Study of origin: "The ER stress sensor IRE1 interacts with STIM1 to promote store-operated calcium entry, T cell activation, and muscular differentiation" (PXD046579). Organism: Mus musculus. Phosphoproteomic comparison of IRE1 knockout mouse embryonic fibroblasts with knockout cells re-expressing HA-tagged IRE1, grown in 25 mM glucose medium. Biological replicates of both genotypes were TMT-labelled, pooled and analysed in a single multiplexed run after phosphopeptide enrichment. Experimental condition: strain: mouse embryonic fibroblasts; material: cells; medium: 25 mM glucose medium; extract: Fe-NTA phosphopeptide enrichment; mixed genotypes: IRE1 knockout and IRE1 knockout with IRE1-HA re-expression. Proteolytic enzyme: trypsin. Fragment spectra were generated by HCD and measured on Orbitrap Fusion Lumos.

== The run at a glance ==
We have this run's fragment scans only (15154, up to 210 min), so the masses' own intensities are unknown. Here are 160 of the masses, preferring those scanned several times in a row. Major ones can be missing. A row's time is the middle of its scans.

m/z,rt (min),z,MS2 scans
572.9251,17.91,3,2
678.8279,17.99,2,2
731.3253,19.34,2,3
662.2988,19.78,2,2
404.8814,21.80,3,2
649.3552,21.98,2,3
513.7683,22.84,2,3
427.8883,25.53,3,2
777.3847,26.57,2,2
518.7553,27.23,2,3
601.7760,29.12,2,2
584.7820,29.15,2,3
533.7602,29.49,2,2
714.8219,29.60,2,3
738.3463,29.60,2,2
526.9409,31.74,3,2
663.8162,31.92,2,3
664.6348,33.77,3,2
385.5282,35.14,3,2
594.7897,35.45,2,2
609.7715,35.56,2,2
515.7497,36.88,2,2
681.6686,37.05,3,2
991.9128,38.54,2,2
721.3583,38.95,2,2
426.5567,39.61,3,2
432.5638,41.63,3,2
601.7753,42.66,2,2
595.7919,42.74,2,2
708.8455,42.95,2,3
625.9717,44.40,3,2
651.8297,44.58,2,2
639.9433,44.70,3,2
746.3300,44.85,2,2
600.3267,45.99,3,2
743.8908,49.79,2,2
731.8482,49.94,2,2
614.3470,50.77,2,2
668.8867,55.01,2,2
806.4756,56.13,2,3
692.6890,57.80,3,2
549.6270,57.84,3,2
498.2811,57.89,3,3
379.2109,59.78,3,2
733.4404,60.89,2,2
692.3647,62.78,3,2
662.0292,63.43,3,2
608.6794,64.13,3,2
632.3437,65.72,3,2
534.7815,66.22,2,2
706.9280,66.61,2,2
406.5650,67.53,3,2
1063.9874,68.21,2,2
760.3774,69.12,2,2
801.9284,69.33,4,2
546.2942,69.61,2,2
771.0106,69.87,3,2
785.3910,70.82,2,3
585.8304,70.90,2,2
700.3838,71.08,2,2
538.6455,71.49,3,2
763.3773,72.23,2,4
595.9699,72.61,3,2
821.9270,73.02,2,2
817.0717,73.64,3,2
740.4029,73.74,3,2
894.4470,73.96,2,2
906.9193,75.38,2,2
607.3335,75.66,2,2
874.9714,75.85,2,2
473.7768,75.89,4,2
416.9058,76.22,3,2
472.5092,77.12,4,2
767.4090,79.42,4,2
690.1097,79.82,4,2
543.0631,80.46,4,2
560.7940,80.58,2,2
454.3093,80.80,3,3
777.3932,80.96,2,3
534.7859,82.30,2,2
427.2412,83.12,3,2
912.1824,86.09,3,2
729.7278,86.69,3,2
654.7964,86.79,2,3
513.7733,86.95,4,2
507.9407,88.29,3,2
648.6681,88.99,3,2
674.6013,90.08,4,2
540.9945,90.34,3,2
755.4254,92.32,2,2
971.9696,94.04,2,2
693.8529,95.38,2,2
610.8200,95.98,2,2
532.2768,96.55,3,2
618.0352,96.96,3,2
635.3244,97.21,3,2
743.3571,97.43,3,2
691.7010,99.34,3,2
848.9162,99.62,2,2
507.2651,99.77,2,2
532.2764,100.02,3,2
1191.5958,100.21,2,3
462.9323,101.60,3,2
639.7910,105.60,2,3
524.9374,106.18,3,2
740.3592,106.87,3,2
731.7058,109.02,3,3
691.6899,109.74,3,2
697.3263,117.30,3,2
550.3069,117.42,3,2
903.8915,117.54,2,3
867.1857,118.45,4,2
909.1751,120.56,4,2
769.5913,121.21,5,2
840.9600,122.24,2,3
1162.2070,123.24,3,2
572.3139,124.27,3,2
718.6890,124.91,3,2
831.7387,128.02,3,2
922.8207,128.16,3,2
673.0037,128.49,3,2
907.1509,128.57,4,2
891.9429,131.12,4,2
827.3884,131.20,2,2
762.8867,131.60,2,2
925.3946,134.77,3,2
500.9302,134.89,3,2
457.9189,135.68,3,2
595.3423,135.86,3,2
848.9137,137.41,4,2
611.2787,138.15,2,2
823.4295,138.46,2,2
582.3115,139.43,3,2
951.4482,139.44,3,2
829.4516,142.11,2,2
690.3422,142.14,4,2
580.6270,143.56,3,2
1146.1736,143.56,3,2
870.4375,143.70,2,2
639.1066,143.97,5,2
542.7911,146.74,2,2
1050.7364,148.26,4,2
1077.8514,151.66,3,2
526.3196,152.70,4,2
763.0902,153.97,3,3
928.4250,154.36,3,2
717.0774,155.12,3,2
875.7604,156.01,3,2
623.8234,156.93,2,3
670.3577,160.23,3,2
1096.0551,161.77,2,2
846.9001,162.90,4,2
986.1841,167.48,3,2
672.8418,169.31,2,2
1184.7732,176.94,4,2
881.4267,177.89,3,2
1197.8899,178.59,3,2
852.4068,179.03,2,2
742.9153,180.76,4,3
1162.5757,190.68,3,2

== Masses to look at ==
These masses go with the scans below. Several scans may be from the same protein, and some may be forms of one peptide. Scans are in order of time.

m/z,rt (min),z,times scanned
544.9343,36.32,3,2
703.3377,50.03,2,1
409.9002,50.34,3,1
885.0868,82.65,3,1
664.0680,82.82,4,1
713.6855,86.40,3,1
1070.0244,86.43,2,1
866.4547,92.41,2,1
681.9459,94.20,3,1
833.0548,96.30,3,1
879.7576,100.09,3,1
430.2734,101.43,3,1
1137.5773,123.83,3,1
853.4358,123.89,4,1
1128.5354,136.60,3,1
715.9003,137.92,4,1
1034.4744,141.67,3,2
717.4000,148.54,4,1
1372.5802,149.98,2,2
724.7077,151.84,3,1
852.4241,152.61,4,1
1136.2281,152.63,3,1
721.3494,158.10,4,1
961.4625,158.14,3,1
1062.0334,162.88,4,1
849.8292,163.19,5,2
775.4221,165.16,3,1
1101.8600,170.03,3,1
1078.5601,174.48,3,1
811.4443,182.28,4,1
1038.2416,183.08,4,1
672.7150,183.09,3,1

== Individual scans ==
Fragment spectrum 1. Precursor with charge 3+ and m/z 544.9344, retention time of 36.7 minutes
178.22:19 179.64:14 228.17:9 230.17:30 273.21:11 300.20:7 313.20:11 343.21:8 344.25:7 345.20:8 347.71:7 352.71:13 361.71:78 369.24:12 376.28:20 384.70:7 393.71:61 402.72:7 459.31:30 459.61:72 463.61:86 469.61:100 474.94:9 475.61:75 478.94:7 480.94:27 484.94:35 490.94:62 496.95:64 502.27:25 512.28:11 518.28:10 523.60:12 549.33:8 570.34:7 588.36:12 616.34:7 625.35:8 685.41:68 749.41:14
Marked peaks:
376.28: y1
749.41: y4
459.31: y2-CH4SO
588.36: y3-CH4SO
685.41: y4-CH4SO
393.71: b5-H3PO4^2
512.28: prec-H3PO4^3
523.60: prec-CH4SO^3
230.17: tag ion
Assignment: (+229.16)-RPM(+15.99)SS(+79.97)PEM(+15.99)K(+229.16)
Confidence: moderate
Not ruled out: (+229.16)-RPM(+15.99)S(+79.97)SPEM(+15.99)K(+229.16) (very low)

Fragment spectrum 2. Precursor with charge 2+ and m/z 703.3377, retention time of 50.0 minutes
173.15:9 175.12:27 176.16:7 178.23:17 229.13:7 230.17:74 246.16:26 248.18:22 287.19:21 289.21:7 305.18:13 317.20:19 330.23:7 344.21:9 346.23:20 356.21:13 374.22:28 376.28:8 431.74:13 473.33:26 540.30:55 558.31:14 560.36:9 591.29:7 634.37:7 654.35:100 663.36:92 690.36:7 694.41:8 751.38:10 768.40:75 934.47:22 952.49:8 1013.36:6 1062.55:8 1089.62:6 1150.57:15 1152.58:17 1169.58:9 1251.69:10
Marked peaks:
175.12: y1
246.16: y2
768.40: y7
287.19: b1
374.22: b2
229.13: y2-NH3
751.38: y7-NH3
934.47: y9-H3PO4
356.21: b2-H2O
540.30: b4-H3PO4
1062.55: b9-H3PO4
346.23: a2
654.35: prec-H3PO4^2
230.17: tag ion
Assignment: (+229.16)-GSPS(+79.97)PPQAEAR
Confidence: high
Not ruled out: (+229.16)-GS(+79.97)PSPPQAEAR (very low)

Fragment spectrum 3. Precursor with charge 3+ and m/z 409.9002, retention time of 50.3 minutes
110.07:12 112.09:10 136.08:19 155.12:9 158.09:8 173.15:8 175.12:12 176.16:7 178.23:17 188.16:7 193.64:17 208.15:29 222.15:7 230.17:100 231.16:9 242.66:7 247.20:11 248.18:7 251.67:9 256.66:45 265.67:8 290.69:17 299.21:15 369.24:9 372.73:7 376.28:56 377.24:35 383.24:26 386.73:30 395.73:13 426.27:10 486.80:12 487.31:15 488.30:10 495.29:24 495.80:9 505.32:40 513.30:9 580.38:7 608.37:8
Marked peaks:
175.12: y1
193.64: b1^2
222.15: b2^2
377.24: b5^2
158.09: y1-NH3
426.27: b2-NH3
112.09: immonium R-NH3
230.17: tag ion
Assignment: (+229.16)-RGRPGADGGR
Confidence: low

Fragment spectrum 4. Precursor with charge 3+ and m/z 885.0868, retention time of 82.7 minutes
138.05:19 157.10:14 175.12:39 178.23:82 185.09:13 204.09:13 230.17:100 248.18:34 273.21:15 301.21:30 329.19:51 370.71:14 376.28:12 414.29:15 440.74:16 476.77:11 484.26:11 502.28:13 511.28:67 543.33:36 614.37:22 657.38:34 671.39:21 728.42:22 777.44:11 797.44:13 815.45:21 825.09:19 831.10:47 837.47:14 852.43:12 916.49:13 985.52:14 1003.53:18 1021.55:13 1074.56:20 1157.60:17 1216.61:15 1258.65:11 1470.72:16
Marked peaks:
175.12: y1
657.38: y5
329.19: y5^2
301.21: b1
414.29: b2
543.33: b3
614.37: b4
671.39: b5
728.42: b6
815.45: b7
916.49: b8
1003.53: b9
1074.56: b10
370.71: y6-H3PO4^2
837.47: y7-H3PO4
1021.55: y9-H3PO4
511.28: y9-H3PO4^2
797.44: b7-H2O
985.52: b9-H2O
1157.60: b11-CH4SO
1258.65: b12-CH4SO
1470.72: b14-CH4SO
273.21: a1
852.43: prec-H3PO4^3
157.10: int(SP-CO)
185.09: int(SP)
230.17: tag ion
Assignment: (+229.16)-ALEAGGSTSAM(+15.99)TPDSPPT(+79.97)PTQRR
Confidence: moderate
Not ruled out: (+229.16)-ALEAGGSTSAM(+15.99)TPDS(+79.97)PPTPTQRR (very low)

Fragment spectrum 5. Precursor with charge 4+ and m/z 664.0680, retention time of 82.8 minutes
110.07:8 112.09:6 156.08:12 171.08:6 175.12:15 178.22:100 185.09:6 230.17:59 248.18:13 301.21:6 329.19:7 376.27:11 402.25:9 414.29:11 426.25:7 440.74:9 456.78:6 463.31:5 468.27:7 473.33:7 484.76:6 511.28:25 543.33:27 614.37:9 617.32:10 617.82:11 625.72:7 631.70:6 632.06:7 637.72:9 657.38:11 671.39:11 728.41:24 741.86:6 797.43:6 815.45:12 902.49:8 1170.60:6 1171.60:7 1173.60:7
Marked peaks:
175.12: y1
657.38: y5
329.19: y5^2
301.21: b1
414.29: b2
543.33: b3
614.37: b4
671.39: b5
728.41: b6
815.45: b7
511.28: y9-H3PO4^2
617.32: y11-H3PO4^2
797.43: b7-H2O
112.09: immonium R-NH3
230.17: tag ion
617.82: y11-H3PO4^2 13C
Assignment: (+229.16)-ALEAGGSTSAM(+15.99)TPDS(+79.97)PPTPTQRR
Confidence: low
Not ruled out: (+229.16)-ALEAGGSTSAM(+15.99)TPDSPPT(+79.97)PTQRR (low)

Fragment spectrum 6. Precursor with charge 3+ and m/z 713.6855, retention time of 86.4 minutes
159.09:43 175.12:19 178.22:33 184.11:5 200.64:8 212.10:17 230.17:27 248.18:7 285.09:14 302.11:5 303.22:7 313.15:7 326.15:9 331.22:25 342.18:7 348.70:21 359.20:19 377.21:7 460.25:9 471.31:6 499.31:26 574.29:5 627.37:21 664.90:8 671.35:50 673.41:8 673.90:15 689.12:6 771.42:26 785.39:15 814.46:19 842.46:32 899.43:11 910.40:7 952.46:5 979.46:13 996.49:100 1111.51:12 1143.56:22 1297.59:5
Marked peaks:
175.12: y1
359.20: y3
460.25: y4
574.29: y5
671.35: y6
785.39: y7
899.43: y8
996.49: y9
1111.51: y10
1297.59: y11
331.22: b1
499.31: b3
627.37: b4
771.42: b6
842.46: b7
1143.56: b9
342.18: y3-NH3
979.46: y9-NH3
303.22: a1
471.31: a3
814.46: a7
184.11: int(PN-CO)
212.10: int(PN)
302.11: int(WD)
313.15: int(PNT)
326.15: int(PNN)
159.09: immonium W
230.17: tag ion
Assignment: (+229.16)-TPAQSGAWDPNNPNTPSR
Confidence: very high

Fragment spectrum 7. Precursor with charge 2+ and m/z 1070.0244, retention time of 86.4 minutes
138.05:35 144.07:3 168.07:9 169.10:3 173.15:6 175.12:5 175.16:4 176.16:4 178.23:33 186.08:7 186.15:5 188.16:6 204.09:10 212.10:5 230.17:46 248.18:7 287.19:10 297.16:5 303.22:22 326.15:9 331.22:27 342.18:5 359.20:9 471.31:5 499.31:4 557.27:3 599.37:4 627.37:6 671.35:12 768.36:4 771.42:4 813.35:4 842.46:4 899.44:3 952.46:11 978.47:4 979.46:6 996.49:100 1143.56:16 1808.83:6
The same neutral mass as scan 6, at another charge and at about the same time. The peaks in common include that scan's b6, b7, b9, y1, y3, y6, y8 and y9.
Marked peaks:
175.12: y1
359.20: y3
671.35: y6
899.44: y8
996.49: y9
1808.83: y17
331.22: b1
499.31: b3
627.37: b4
771.42: b6
842.46: b7
1143.56: b9
342.18: y3-NH3
557.27: y5-NH3
768.36: y7-NH3
978.47: y9-H2O
979.46: y9-NH3
303.22: a1
471.31: a3
599.37: a4
169.10: int(PA)
212.10: int(PN)
297.16: int(PAQ)
326.15: int(PNN)
230.17: tag ion
Assignment: (+229.16)-TPAQSGAWDPNNPNTPSR
Confidence: very high

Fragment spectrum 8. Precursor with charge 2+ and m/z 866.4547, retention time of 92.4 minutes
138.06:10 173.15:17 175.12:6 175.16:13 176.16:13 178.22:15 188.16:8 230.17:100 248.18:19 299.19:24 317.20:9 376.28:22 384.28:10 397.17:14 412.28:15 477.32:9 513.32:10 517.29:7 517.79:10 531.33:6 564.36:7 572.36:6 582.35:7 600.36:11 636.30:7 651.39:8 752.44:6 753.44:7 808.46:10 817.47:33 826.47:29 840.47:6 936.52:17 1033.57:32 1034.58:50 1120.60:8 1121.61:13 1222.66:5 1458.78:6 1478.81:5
Marked peaks:
376.28: y1
477.32: y2
564.36: y3
651.39: y4
752.44: y5
936.52: y7
1033.57: y8
517.29: y8^2
1120.60: y9
317.20: b1
412.28: b2-H2O
513.32: b3-H3PO4
600.36: b4-H3PO4
230.17: tag ion
517.79: y8^2 13C
753.44: y5 13C
1034.58: y8 13C
1121.61: y9 13C
Assignment: (+229.16)-SIT(+79.97)SPPSTSSTK(+229.16) as its M+1 isotope
Confidence: high

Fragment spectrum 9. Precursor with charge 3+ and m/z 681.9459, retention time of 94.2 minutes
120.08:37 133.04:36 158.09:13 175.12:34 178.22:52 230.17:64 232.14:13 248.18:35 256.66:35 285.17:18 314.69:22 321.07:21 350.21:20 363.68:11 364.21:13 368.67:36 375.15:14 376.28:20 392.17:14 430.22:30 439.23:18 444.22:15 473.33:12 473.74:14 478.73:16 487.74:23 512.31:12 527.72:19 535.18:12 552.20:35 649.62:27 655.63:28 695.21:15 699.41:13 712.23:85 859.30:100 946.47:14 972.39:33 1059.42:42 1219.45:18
Marked peaks:
175.12: y1
232.14: y2
392.17: y3
552.20: y4
712.23: y5
859.30: y6
972.39: y7
1059.42: y8
1219.45: y9
158.09: y1-NH3
375.15: y3-NH3
535.18: y4-NH3
695.21: y5-NH3
512.31: b3-H3PO4
256.66: b3-H3PO4^2
285.17: b4-H3PO4^2
368.67: b5-H2O^2
364.21: b6-H3PO4^2
444.22: b7-H3PO4^2
487.74: b8-H3PO4^2
527.72: b8-H2O^2
321.07: int(C(+57.02)C(+57.02))
120.08: immonium F
133.04: immonium C(cam)
230.17: tag ion
Assignment: (+229.16)-RGS(+79.97)GSAC(+57.02)SLFC(+57.02)C(+57.02)C(+57.02)GR
Confidence: very high

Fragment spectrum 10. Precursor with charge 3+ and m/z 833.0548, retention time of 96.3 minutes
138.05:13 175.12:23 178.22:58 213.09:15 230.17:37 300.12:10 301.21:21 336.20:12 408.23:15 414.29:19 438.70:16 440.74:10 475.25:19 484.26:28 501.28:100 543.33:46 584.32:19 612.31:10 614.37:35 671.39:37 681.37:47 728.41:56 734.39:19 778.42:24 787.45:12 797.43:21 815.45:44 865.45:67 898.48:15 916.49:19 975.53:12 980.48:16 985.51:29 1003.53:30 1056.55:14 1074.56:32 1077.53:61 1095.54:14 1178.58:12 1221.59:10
Marked peaks:
175.12: y1
501.28: y4
438.70: y7^2
301.21: b1
414.29: b2
543.33: b3
614.37: b4
671.39: b5
728.41: b6
815.45: b7
916.49: b8
1003.53: b9
1074.56: b10
1221.59: b11
484.26: y4-NH3
584.32: y5-H3PO4
681.37: y6-H3PO4
778.42: y7-H3PO4
865.45: y8-H3PO4
980.48: y9-H3PO4
1077.53: y10-H3PO4
1178.58: y11-H3PO4
797.43: b7-H2O
898.48: b8-H2O
985.51: b9-H2O
1056.55: b10-H2O
787.45: a7
975.53: a9
213.09: int(PD)
300.12: int(PDS)
230.17: tag ion
Assignment: (+229.16)-ALEAGGSTSAM(+15.99)TPDSPPT(+79.97)PTQR
Confidence: very high

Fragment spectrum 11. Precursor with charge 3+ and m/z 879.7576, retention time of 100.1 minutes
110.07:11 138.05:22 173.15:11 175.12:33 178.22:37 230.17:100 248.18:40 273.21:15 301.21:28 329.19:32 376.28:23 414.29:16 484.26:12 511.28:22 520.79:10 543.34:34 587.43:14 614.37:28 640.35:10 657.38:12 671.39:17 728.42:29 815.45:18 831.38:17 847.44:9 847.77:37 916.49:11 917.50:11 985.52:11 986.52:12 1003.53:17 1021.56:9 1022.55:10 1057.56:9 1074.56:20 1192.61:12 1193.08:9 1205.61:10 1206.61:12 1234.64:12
Against scan 10, the neutral mass is about 140.11 Da heavier. The peaks in common include that scan's b4, b5, b6, b7, b8, b9, b10 and y1.
Marked peaks:
175.12: y1
657.38: y5
329.19: y5^2
301.21: b1
414.29: b2
543.34: b3
614.37: b4
671.39: b5
728.42: b6
815.45: b7
916.49: b8
1003.53: b9
1074.56: b10
1205.61: b11
640.35: y5-NH3
1021.56: y9-H3PO4
511.28: y9-H3PO4^2
985.52: b9-H2O
273.21: a1
230.17: tag ion
917.50: b8 13C
986.52: b9-H2O 13C
1022.55: y9-H3PO4 13C
1206.61: b11 13C
Assignment: (+229.16)-ALEAGGSTSAMTPDSPPT(+79.97)PTQRR
Confidence: moderate
Not ruled out: (+229.16)-ALEAGGSTSAMTPDS(+79.97)PPTPTQRR (very low)

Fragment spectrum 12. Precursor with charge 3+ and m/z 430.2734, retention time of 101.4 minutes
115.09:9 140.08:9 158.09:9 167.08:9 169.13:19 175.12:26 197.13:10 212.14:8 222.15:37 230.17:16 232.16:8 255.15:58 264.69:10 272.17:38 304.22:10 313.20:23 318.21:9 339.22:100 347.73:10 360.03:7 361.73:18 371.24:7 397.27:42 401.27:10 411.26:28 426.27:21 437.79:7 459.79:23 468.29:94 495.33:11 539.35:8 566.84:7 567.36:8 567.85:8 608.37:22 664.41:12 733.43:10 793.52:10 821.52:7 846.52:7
Marked peaks:
175.12: y1
411.26: y7^2
567.36: b3
793.52: b5
397.27: b5^2
158.09: y1-NH3
539.35: a3
Assignment: (+229.16)-HTVLIIAHR
Confidence: high

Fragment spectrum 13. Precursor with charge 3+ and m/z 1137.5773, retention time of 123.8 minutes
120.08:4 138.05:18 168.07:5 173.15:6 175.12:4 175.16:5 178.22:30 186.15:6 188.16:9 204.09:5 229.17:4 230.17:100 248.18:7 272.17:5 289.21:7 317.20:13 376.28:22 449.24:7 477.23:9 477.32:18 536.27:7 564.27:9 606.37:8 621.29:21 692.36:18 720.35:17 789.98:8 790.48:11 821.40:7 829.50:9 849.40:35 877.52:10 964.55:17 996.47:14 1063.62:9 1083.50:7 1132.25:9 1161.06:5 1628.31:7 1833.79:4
Marked peaks:
376.28: y1
477.32: y2
606.37: y3
877.52: y6
964.55: y7
1063.62: y8
789.98: y11^2
317.20: b1
477.23: b2
564.27: b3
621.29: b4
720.35: b5
849.40: b6
996.47: b7
1083.50: b8
289.21: a1
449.24: a2
536.27: a3
692.36: a5
821.40: a6
120.08: immonium F
230.17: tag ion
790.48: y11^2 13C
Assignment: (+229.16)-SC(+57.02)SGVEFSTSGSSNTDTGK(+229.16)VSGTLETK(+229.16)
Confidence: very high

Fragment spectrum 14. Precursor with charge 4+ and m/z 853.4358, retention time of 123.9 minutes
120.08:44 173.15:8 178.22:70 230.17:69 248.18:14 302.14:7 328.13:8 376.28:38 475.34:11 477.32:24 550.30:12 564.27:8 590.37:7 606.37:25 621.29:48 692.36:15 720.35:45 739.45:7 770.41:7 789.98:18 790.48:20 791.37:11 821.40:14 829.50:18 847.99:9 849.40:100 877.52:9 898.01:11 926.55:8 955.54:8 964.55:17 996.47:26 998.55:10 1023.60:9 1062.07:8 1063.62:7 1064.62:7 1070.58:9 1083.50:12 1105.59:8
Same neutral mass as scan 13, in a different charge state and at about the same time. The peaks in common include that scan's b8, y1, y2, y3, y6, y7, y8 and y11^2.
Marked peaks:
376.28: y1
477.32: y2
606.37: y3
877.52: y6
964.55: y7
1063.62: y8
739.45: y10^2
789.98: y11^2
898.01: y13^2
998.55: y15^2
1070.58: y17^2
564.27: b3
621.29: b4
720.35: b5
849.40: b6
996.47: b7
1083.50: b8
1062.07: y17-NH3^2
1105.59: y18-NH3^2
692.36: a5
821.40: a6
120.08: immonium F
230.17: tag ion
790.48: y11^2 13C
1064.62: y8 13C
Assignment: (+229.16)-SC(+57.02)SGVEFSTSGSSNTDTGK(+229.16)VSGTLETK(+229.16)
Confidence: very high

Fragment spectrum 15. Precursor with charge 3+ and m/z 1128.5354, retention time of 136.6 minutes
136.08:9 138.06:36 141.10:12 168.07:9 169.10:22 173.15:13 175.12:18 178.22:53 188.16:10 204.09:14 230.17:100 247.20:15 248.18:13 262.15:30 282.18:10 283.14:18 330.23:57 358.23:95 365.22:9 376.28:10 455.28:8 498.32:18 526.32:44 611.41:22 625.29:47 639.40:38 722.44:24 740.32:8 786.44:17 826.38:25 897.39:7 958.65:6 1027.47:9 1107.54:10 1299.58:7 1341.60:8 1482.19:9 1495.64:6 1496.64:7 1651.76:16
Marked peaks:
175.12: y1
262.15: y2
625.29: y5
740.32: y6
1651.76: y12
826.38: y12^2
1299.58: y21^2
358.23: b1
455.28: b2
526.32: b3
639.40: b4
786.44: b5
722.44: b5-CH4SO
330.23: a1
498.32: a3
611.41: a4
141.10: int(PA-CO)
169.10: int(PA)
282.18: int(PAI)
283.14: int(PGQ)
136.08: immonium Y
230.17: tag ion
Assignment: (+229.16)-QPAIM(+15.99)PGQSYGLEDGSC(+57.02)SYK(+229.16)DFSESR
Confidence: high

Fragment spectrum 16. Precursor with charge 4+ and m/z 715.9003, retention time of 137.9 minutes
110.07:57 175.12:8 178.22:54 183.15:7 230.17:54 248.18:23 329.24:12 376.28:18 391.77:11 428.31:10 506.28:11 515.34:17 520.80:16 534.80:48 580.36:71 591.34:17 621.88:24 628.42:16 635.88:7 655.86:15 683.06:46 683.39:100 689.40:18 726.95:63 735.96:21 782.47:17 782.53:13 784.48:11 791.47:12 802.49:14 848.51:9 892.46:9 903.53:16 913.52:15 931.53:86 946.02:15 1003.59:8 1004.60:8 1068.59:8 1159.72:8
Marked peaks:
376.28: y1
1159.72: y6
580.36: y6^2
329.24: b1
428.31: b2
515.34: b3
628.42: b4
802.49: b6
931.53: b7
1068.59: b8
534.80: b8^2
591.34: b9^2
655.86: b10^2
621.88: y7-H3PO4^2
726.95: y9-H3PO4^2
791.47: y10-H3PO4^2
784.48: b6-H2O
913.52: b7-H2O
903.53: a7
110.07: immonium H
230.17: tag ion
Assignment: (+229.16)-VVSISSEHLEPIT(+79.97)PTK(+229.16)NNK(+229.16)
Confidence: very high

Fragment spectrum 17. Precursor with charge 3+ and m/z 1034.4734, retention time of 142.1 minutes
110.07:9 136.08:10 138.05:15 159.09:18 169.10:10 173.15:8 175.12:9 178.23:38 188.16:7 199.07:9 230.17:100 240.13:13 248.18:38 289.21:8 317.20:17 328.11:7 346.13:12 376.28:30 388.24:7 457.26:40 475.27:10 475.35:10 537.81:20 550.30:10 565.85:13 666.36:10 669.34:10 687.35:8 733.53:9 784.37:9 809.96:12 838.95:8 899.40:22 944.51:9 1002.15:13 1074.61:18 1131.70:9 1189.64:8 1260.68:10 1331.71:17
Marked peaks:
376.28: y1
1074.61: y7
537.81: y7^2
1189.64: y8
1260.68: y9
1331.71: y10
666.36: y10^2
317.20: b1
388.24: b2
944.51: y6-NH3
457.26: b3-H3PO4
669.34: b5-H3PO4
784.37: b6-H3PO4
899.40: b7-H3PO4
289.21: a1
328.11: int(PDD)
159.09: immonium W
230.17: tag ion
Assignment: (+229.16)-SAS(+79.97)PDDDLGSSNWEAADLGNEERK(+229.16)
Confidence: high

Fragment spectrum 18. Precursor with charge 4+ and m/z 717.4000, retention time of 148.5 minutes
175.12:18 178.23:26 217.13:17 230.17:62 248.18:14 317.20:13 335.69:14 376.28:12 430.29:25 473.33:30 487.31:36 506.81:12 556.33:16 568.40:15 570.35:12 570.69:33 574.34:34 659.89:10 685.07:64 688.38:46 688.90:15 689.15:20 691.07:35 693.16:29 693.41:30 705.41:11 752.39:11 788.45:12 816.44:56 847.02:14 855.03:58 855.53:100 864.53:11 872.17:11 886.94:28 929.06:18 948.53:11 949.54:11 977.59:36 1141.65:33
Marked peaks:
175.12: y1
317.20: b1
430.29: b2
487.31: b3
574.34: b4
688.38: b5
816.44: b6
1141.65: y8-H3PO4
855.03: y11-H3PO4^2
556.33: b4-H2O
788.45: a6
568.40: int(PIK(+229.16))
230.17: tag ion
855.53: y11-H3PO4^2 13C
Assignment: (+229.16)-SIGSNQPFPIK(+229.16)PLSES(+79.97)K(+229.16)NR
Confidence: low
Not ruled out: (+229.16)-SIGSNQPFPIK(+229.16)PLS(+79.97)ESK(+229.16)NR (low)

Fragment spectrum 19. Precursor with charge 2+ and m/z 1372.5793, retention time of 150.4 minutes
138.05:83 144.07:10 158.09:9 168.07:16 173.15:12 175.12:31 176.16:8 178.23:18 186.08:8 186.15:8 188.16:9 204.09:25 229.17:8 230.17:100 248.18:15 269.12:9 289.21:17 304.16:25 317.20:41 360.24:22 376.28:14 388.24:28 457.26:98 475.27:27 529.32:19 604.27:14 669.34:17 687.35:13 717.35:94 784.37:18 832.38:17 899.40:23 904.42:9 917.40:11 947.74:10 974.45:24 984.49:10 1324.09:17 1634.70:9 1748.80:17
Compared with scan 17, this peptide measures about 357.25 Da lighter. Recurring here: that scan's b1 and b2. Shifted by that mass: that scan's y7 to 717.35 (y6 here), y8 to 832.38 (y7 here), y10 to 974.45 (y9 here).
Marked peaks:
175.12: y1
304.16: y2
604.27: y5
717.35: y6
832.38: y7
974.45: y9
1634.70: y15
317.20: b1
388.24: b2
158.09: y1-NH3
457.26: b3-H3PO4
669.34: b5-H3PO4
784.37: b6-H3PO4
899.40: b7-H3PO4
289.21: a1
360.24: a2
230.17: tag ion
Assignment: (+229.16)-SAS(+79.97)PDDDLGSSNWEAADLGNEER
Confidence: moderate
Not ruled out: (+229.16)-SASPDDDLGS(+79.97)SNWEAADLGNEER (very low); (+229.16)-SASPDDDLGSS(+79.97)NWEAADLGNEER (very low)

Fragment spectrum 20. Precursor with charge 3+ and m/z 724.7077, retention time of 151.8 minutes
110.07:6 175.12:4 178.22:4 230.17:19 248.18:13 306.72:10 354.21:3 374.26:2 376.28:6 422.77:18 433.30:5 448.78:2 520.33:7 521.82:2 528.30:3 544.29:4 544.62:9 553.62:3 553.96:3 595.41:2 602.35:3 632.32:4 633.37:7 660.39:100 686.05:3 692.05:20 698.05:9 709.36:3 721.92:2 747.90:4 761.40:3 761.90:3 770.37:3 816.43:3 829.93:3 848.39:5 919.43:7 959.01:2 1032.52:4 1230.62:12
Marked peaks:
175.12: y1
632.32: y5
848.39: y7
919.43: y8
1032.52: y9
1230.62: y11
306.72: b3^2
354.21: y3-NH3
595.41: b3-NH3
422.77: b5-H3PO4^2
521.82: b7-H3PO4^2
721.92: b11-H3PO4^2
761.90: b11-H2O^2
692.05: prec-H3PO4^3
230.17: tag ion
Assignment: (+229.16)-LLRYS(+79.97)PTLASETC(+57.02)PVR
Confidence: high

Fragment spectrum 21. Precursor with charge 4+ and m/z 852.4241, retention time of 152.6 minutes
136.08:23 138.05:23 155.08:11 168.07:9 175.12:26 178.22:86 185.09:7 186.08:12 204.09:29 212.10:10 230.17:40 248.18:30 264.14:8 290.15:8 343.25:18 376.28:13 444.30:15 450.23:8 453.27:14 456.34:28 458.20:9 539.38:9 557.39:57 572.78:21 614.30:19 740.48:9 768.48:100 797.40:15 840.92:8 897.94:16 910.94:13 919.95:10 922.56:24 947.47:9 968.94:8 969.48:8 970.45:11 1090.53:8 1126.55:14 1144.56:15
Marked peaks:
175.12: y1
444.30: y3
1144.56: y9
572.78: y9^2
968.94: y17^2
343.25: b1
456.34: b2
557.39: b3
768.48: b5
922.56: b7
1126.55: y9-H2O
614.30: y10-H3PO4^2
797.40: y14-H3PO4^2
840.92: y15-H3PO4^2
919.95: y17-H3PO4^2
969.48: y18-H3PO4^2
539.38: b3-H2O
740.48: a5
155.08: int(PG)
185.09: int(SP)
212.10: int(PN)
136.08: immonium Y
230.17: tag ion
Assignment: (+229.16)-LLTPNPGYGTQVGTSPAPTT(+79.97)PTEEEDLRR
Confidence: high

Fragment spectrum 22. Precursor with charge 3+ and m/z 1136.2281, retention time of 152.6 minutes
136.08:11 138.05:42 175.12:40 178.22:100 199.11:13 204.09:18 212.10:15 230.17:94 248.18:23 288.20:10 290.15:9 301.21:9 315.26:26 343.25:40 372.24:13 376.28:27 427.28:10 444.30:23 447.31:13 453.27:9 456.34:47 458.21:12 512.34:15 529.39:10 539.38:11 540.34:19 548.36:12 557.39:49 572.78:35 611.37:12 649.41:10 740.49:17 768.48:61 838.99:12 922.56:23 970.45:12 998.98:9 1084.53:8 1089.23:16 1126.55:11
Marked peaks:
175.12: y1
444.30: y3
572.78: y9^2
343.25: b1
456.34: b2
557.39: b3
768.48: b5
922.56: b7
427.28: y3-NH3
1126.55: y9-H2O
539.38: b3-H2O
315.26: a1
529.39: a3
740.49: a5
199.11: int(TP)
212.10: int(PN)
136.08: immonium Y
230.17: tag ion
Assignment: (+229.16)-LLTPNPGYGTQVGTSPAPTT(+79.97)PTEEEDLRR
Confidence: very low
Not ruled out: (+229.16)-LLTPNPGYGTQVGTS(+79.97)PAPTTPTEEEDLRR (very low); (+229.16)-LLTPNPGYGT(+79.97)QVGTSPAPTTPTEEEDLRR (very low); (+229.16)-LLTPNPGYGTQVGTSPAPT(+79.97)TPTEEEDLRR (very low)

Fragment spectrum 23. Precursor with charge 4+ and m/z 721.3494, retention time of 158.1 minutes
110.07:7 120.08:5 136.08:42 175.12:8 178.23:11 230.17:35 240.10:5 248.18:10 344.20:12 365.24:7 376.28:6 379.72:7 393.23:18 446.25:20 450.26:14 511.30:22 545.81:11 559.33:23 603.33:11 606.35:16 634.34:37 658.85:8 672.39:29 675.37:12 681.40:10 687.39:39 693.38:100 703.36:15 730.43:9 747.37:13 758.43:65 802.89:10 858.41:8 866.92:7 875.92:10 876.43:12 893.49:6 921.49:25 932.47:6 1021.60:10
Marked peaks:
175.12: y1
1021.60: y7
511.30: y7^2
446.25: b2
559.33: b3
687.39: b4
758.43: b5
921.49: b6
545.81: y8-H3PO4^2
603.33: y9-H3PO4^2
747.37: y11-H3PO4^2
875.92: y13-H3PO4^2
932.47: y14-H3PO4^2
730.43: a5
893.49: a6
120.08: immonium F
136.08: immonium Y
230.17: tag ion
876.43: y13-H3PO4^2 13C
Assignment: (+229.16)-SELQAYIEQC(+57.02)QDS(+79.97)PTSGK(+229.16)FR
Confidence: very high

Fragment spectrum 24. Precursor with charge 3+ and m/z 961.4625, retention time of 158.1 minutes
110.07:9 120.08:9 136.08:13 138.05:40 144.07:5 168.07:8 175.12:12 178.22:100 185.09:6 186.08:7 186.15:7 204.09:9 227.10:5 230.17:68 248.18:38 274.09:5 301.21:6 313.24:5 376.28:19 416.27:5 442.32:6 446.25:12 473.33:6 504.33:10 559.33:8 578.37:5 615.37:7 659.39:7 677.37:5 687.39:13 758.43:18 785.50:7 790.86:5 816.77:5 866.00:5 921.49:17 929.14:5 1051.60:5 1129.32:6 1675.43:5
Same neutral mass as scan 23, at another charge and at about the same time. Recurring here: scan 23's b2, b3, b4, b5, b6 and y1.
Marked peaks:
175.12: y1
446.25: b2
559.33: b3
687.39: b4
758.43: b5
921.49: b6
659.39: a4
120.08: immonium F
136.08: immonium Y
230.17: tag ion
Assignment: (+229.16)-SELQAYIEQC(+57.02)QDS(+79.97)PTSGK(+229.16)FR
Confidence: low
Not ruled out: (+229.16)-SELQAYIEQC(+57.02)QDSPTS(+79.97)GK(+229.16)FR (very low); (+229.16)-SELQAYIEQC(+57.02)QDSPT(+79.97)SGK(+229.16)FR (very low)

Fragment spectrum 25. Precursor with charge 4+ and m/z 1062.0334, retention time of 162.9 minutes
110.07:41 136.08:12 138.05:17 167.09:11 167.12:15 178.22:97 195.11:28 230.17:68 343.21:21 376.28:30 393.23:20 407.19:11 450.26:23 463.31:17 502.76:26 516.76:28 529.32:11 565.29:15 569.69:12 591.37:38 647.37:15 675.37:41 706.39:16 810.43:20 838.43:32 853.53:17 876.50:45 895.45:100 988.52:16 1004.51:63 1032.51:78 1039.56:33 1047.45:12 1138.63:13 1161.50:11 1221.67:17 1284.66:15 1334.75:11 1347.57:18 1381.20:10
Marked peaks:
376.28: y1
463.31: y2
591.37: y3
706.39: y4
876.50: y6
1039.56: y7
1138.63: y8
393.23: b1
450.26: b2
675.37: b4
838.43: b5
895.45: b6
1032.51: b7
516.76: b7^2
565.29: b8^2
1221.67: y9-CH4SO
1334.75: y10-CH4SO
647.37: a4
810.43: a5
1004.51: a7
167.12: int(PP-CO)
195.11: int(PP)
407.19: int(PPPD)
110.07: immonium H
136.08: immonium Y
230.17: tag ion
Assignment: (+229.16)-YGPQYGHPPPPPPPPDYGPHADSPVLM(+15.99)VYGLDQSK(+229.16)
Confidence: high

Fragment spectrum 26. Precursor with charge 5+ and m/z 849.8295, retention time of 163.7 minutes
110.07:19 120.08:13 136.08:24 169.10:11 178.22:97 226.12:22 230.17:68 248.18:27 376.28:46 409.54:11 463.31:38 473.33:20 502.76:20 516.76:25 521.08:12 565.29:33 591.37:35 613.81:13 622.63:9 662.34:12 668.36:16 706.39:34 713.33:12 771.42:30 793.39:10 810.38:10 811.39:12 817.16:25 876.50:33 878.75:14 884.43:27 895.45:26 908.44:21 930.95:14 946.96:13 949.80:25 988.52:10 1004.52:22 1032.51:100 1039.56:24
Same neutral mass as scan 25, in a different charge state. The peaks in common include that scan's b7^2, b8^2, y1, y2, y3, y4, y6 and y7.
Marked peaks:
376.28: y1
463.31: y2
591.37: y3
706.39: y4
876.50: y6
1039.56: y7
895.45: b6
1032.51: b7
516.76: b7^2
565.29: b8^2
613.81: b9^2
662.34: b10^2
793.39: b20^3
884.43: b23^3
949.80: b25^3
1004.52: a7
226.12: int(PQ)
110.07: immonium H
136.08: immonium Y
230.17: tag ion
Assignment: (+229.16)-YGPQYGHPPPPPPPPDYGPHADSPVLM(+15.99)VYGLDQSK(+229.16)
Confidence: high

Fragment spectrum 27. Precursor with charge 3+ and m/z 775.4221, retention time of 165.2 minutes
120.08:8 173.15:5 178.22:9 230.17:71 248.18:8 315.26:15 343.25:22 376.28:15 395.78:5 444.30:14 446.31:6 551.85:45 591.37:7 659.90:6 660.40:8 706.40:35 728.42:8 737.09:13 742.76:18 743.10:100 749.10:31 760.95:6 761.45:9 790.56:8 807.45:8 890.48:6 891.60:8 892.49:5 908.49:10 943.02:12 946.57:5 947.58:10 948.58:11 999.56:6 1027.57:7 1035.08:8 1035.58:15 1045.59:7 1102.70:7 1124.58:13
Marked peaks:
376.28: y1
790.56: y3
395.78: y3^2
891.60: y4
446.31: y4^2
1102.70: y6
551.85: y6^2
343.25: b1
444.30: b2
591.37: b3
706.40: b4
807.45: b5
908.49: b6
659.90: y8-H3PO4^2
760.95: y10-H3PO4^2
890.48: b6-H2O
1124.58: b8-H3PO4
315.26: a1
742.76: prec-H3PO4^3
120.08: immonium F
230.17: tag ion
660.40: y8-H3PO4^2 13C
761.45: y10-H3PO4^2 13C
Assignment: (+229.16)-LTFDTTFS(+79.97)PNTGK(+229.16)K(+229.16)
Confidence: very high

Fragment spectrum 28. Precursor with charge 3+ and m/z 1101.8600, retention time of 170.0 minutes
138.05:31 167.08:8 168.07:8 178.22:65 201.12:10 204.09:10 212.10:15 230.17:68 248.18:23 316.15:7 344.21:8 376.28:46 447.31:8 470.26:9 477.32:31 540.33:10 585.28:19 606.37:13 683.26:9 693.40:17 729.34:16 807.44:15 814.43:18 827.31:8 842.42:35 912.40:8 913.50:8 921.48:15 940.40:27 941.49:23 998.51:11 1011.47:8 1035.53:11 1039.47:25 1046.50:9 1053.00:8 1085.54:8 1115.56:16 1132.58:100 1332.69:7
Marked peaks:
376.28: y1
477.32: y2
606.37: y3
693.40: y4
807.44: y5
921.48: y6
1035.53: y7
1132.58: y8
1332.69: y10
344.21: b1
683.26: b4
827.31: b6
940.40: b7
1039.47: b8
1115.56: y8-NH3
470.26: b3-H3PO4
585.28: b4-H3PO4
729.34: b6-H3PO4
842.42: b7-H3PO4
941.49: b8-H3PO4
998.51: b9-H3PO4
1085.54: b10-H3PO4
912.40: a7
1011.47: a8
201.12: int(SI)
212.10: int(PN)
316.15: int(ISD)
230.17: tag ion
Assignment: (+229.16)-NGS(+79.97)DSGLVGSGSSISDLESLPNNNSETK(+229.16)
Confidence: very high

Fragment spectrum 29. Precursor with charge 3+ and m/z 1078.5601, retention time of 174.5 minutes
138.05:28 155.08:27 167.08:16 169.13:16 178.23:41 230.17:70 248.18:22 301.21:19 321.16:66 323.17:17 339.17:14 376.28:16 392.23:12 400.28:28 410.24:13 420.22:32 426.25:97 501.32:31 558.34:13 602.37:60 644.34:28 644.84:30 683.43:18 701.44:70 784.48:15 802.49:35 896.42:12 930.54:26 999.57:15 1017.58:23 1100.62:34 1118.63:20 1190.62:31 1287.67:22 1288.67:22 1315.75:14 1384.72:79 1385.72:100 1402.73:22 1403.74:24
Marked peaks:
426.25: y4
301.21: b1
400.28: b2
501.32: b3
602.37: b4
701.44: b5
802.49: b6
930.54: b7
1017.58: b8
1118.63: b9
1190.62: y11-H3PO4
1287.67: y12-H3PO4
644.34: y12-H3PO4^2
1384.72: y13-H3PO4
683.43: b5-H2O
784.48: b6-H2O
999.57: b8-H2O
1100.62: b9-H2O
155.08: int(PG)
339.17: int(PGPS)
230.17: tag ion
644.84: y12-H3PO4^2 13C
1288.67: y12-H3PO4 13C
1385.72: y13-H3PO4 13C
Assignment: (+229.16)-AVTTVTQSTPVPGPSVPPPEELQVS(+79.97)PGPR
Confidence: high

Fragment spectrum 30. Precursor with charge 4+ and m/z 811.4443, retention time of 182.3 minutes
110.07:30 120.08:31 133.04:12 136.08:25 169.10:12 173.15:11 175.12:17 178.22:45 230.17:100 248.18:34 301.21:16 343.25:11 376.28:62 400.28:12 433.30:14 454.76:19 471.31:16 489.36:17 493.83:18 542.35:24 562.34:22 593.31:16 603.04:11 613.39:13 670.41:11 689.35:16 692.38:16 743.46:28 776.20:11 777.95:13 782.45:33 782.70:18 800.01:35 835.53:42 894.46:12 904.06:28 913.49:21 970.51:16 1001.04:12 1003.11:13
Marked peaks:
376.28: y1
489.36: y2
493.83: y6^2
743.46: y11^2
800.01: y12^2
835.53: y13^2
904.06: y14^2
603.04: y14^3
1003.11: y16^2
301.21: b1
400.28: b2
471.31: b3
542.35: b4
613.39: b5
670.41: b6
913.49: b9
970.51: b10
110.07: immonium H
230.17: tag ion
Assignment: (+229.16)-AVAAAGGGEGTS(+79.97)PTHALGILTDRDLILK(+229.16)
Confidence: high

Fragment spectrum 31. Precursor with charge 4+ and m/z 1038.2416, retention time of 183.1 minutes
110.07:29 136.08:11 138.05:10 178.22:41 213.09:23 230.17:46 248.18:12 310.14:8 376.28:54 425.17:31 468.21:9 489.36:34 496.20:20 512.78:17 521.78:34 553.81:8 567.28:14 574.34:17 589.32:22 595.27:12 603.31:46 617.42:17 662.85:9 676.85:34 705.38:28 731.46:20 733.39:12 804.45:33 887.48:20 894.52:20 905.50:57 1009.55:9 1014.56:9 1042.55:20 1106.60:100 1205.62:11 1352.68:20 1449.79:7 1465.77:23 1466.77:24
Marked peaks:
376.28: y1
489.36: y2
617.42: y3
731.46: y4
894.52: y5
1009.55: y6
1106.60: y7
553.81: y7^2
574.34: b4
705.38: b5
804.45: b6
905.50: b7
1042.55: b8
521.78: b8^2
1205.62: b9
603.31: b9^2
1352.68: b10
676.85: b10^2
1465.77: b11
733.39: b11^2
887.48: b7-H2O
512.78: b8-H2O^2
1014.56: a8
213.09: int(PD)
310.14: int(PPD)
425.17: int(PPDD)
496.20: int(PPDDA)
595.27: int(PPDDAV)
110.07: immonium H
136.08: immonium Y
230.17: tag ion
1466.77: b11 13C
Assignment: (+229.16)-GTSVMVTHYFLPPDDAVQS(+79.97)DDDSGTVPDYNQLK(+229.16)
Confidence: very low
Not ruled out: (+229.16)-GTSVMVTHYFLPPDDAVQSDDDS(+79.97)GTVPDYNQLK(+229.16) (very low); (+229.16)-GTSVMVTHYFLPPDDAVQSDDDSGT(+79.97)VPDYNQLK(+229.16) (very low)

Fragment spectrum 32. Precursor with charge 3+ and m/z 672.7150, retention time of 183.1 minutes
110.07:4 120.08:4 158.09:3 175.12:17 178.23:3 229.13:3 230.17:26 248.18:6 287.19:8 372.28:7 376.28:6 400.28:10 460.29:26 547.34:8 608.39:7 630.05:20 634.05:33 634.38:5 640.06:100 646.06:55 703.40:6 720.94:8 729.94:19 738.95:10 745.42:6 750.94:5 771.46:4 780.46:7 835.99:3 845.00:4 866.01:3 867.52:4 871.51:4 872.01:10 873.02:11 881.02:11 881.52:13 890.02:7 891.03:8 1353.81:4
Marked peaks:
175.12: y1
460.29: y4
745.42: y7
608.39: y9^2
287.19: b1
400.28: b2
547.34: b3
634.38: b4
158.09: y1-NH3
229.13: y2-NH3
703.40: b5-H3PO4
729.94: b10-H3PO4^2
780.46: b11-H3PO4^2
372.28: a2
640.06: prec-H3PO4^3
120.08: immonium F
230.17: tag ion
Assignment: (+229.16)-GIFSS(+79.97)LK(+229.16)GLDTLAR
Confidence: high

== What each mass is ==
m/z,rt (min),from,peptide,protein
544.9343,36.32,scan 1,(+229.16)-RPM(+15.99)SS(+79.97)PEM(+15.99)K(+229.16) (site uncertain),Hcfc1
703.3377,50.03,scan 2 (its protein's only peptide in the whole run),(+229.16)-GSPS(+79.97)PPQAEAR (site uncertain),Shkbp1 (rests on one peptide)
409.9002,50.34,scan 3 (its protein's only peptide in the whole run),(+229.16)-RGRPGADGGR (only a guess),"Col11a1, if the peptide is right (rests on one peptide)"
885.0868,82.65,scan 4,(+229.16)-ALEAGGSTSAM(+15.99)TPDSPPT(+79.97)PTQRR (site uncertain),Ifngr1
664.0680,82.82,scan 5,(+229.16)-ALEAGGSTSAM(+15.99)TPDS(+79.97)PPTPTQRR (site uncertain),Ifngr1
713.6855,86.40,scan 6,(+229.16)-TPAQSGAWDPNNPNTPSR,Supt5h
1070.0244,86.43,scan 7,(+229.16)-TPAQSGAWDPNNPNTPSR,Supt5h
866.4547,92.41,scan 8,(+229.16)-SIT(+79.97)SPPSTSSTK(+229.16) as its M+1 isotope,-
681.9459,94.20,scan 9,(+229.16)-RGS(+79.97)GSAC(+57.02)SLFC(+57.02)C(+57.02)C(+57.02)GR,Mcoln1
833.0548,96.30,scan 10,(+229.16)-ALEAGGSTSAM(+15.99)TPDSPPT(+79.97)PTQR,Ifngr1
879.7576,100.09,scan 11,(+229.16)-ALEAGGSTSAMTPDSPPT(+79.97)PTQRR (site uncertain),Ifngr1
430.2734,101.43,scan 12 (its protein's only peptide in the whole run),(+229.16)-HTVLIIAHR,Abcb9 (rests on one peptide)
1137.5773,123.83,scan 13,(+229.16)-SC(+57.02)SGVEFSTSGSSNTDTGK(+229.16)VSGTLETK(+229.16),Vdac2
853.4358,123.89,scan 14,(+229.16)-SC(+57.02)SGVEFSTSGSSNTDTGK(+229.16)VSGTLETK(+229.16),Vdac2
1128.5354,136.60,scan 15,(+229.16)-QPAIM(+15.99)PGQSYGLEDGSC(+57.02)SYK(+229.16)DFSESR,Hnrnpl
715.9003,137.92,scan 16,(+229.16)-VVSISSEHLEPIT(+79.97)PTK(+229.16)NNK(+229.16),Supt5h
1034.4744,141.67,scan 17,(+229.16)-SAS(+79.97)PDDDLGSSNWEAADLGNEERK(+229.16),Smap
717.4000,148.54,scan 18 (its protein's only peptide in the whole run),(+229.16)-SIGSNQPFPIK(+229.16)PLSES(+79.97)K(+229.16)NR (site uncertain),Zdhhc20 (rests on one peptide)
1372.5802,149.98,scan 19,(+229.16)-SAS(+79.97)PDDDLGSSNWEAADLGNEER (site uncertain),Smap
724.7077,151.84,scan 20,(+229.16)-LLRYS(+79.97)PTLASETC(+57.02)PVR,Tiam2
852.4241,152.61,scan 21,(+229.16)-LLTPNPGYGTQVGTSPAPTT(+79.97)PTEEEDLRR,Mcoln1
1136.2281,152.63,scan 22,(+229.16)-LLTPNPGYGTQVGTSPAPTT(+79.97)PTEEEDLRR (only a guess),"Mcoln1, if the peptide is right"
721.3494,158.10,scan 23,(+229.16)-SELQAYIEQC(+57.02)QDS(+79.97)PTSGK(+229.16)FR,Mcoln1
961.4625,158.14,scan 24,(+229.16)-SELQAYIEQC(+57.02)QDS(+79.97)PTSGK(+229.16)FR (site uncertain),Mcoln1
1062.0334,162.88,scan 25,(+229.16)-YGPQYGHPPPPPPPPDYGPHADSPVLM(+15.99)VYGLDQSK(+229.16),Hnrnpl
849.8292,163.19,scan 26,(+229.16)-YGPQYGHPPPPPPPPDYGPHADSPVLM(+15.99)VYGLDQSK(+229.16),Hnrnpl
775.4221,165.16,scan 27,(+229.16)-LTFDTTFS(+79.97)PNTGK(+229.16)K(+229.16),Vdac2
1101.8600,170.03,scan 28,(+229.16)-NGS(+79.97)DSGLVGSGSSISDLESLPNNNSETK(+229.16),Ifngr1
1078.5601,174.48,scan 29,(+229.16)-AVTTVTQSTPVPGPSVPPPEELQVS(+79.97)PGPR,Hcfc1
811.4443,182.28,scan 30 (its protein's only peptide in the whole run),(+229.16)-AVAAAGGGEGTS(+79.97)PTHALGILTDRDLILK(+229.16),Ppp1r3f (rests on one peptide)
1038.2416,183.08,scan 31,(+229.16)-GTSVMVTHYFLPPDDAVQS(+79.97)DDDSGTVPDYNQLK(+229.16) (site uncertain),Hcfc1
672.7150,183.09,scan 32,(+229.16)-GIFSS(+79.97)LK(+229.16)GLDTLAR,Tiam2

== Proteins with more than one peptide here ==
- Scans 1, 29 and 31: 3 peptides of Host cell factor 1 (Hcfc1, Q61191). These scans cover residues 1492-1520, 1830-1862 and 2026-2034 of its 2045 residues.
- Scans 4, 5, 10, 11 and 28: 3 peptides of Interferon gamma receptor 1 (Ifngr1, P15261). These scans cover residues 356-378 and 400-427 of its 477 residues.
- Scans 6, 7 and 16: 2 peptides of Transcription elongation factor SPT5 (Supt5h, O55201). These scans cover residues 808-825 and 1016-1034 of its 1082 residues.
- Scans 9, 21, 23 and 24: 3 peptides of Mucolipin-1 (Mcoln1, Q99J21). These scans cover residues 15-43 and 535-569 of its 580 residues. Scan 22 may belong here too.
- Scans 13, 14 and 27: 2 peptides of Non-selective voltage-gated ion channel VDAC2 (Vdac2, Q60930). These scans cover residues 47-73 and 109-122 of its 295 residues.
- Scans 15, 25 and 26: 2 peptides of Heterogeneous nuclear ribonucleoprotein L (Hnrnpl, Q8R081). These scans cover residues 356-390 and 453-478 of its 586 residues.
- Scans 17 and 19: 2 peptides of Small acidic protein (Smap, Q9R0P4). These scans cover residues 15-38 of its 181 residues.
- Scans 20 and 32: 2 peptides of Rho guanine nucleotide exchange factor TIAM2 (Tiam2, Q6ZPF3). These scans cover residues 194-209 and 761-774 of its 1715 residues.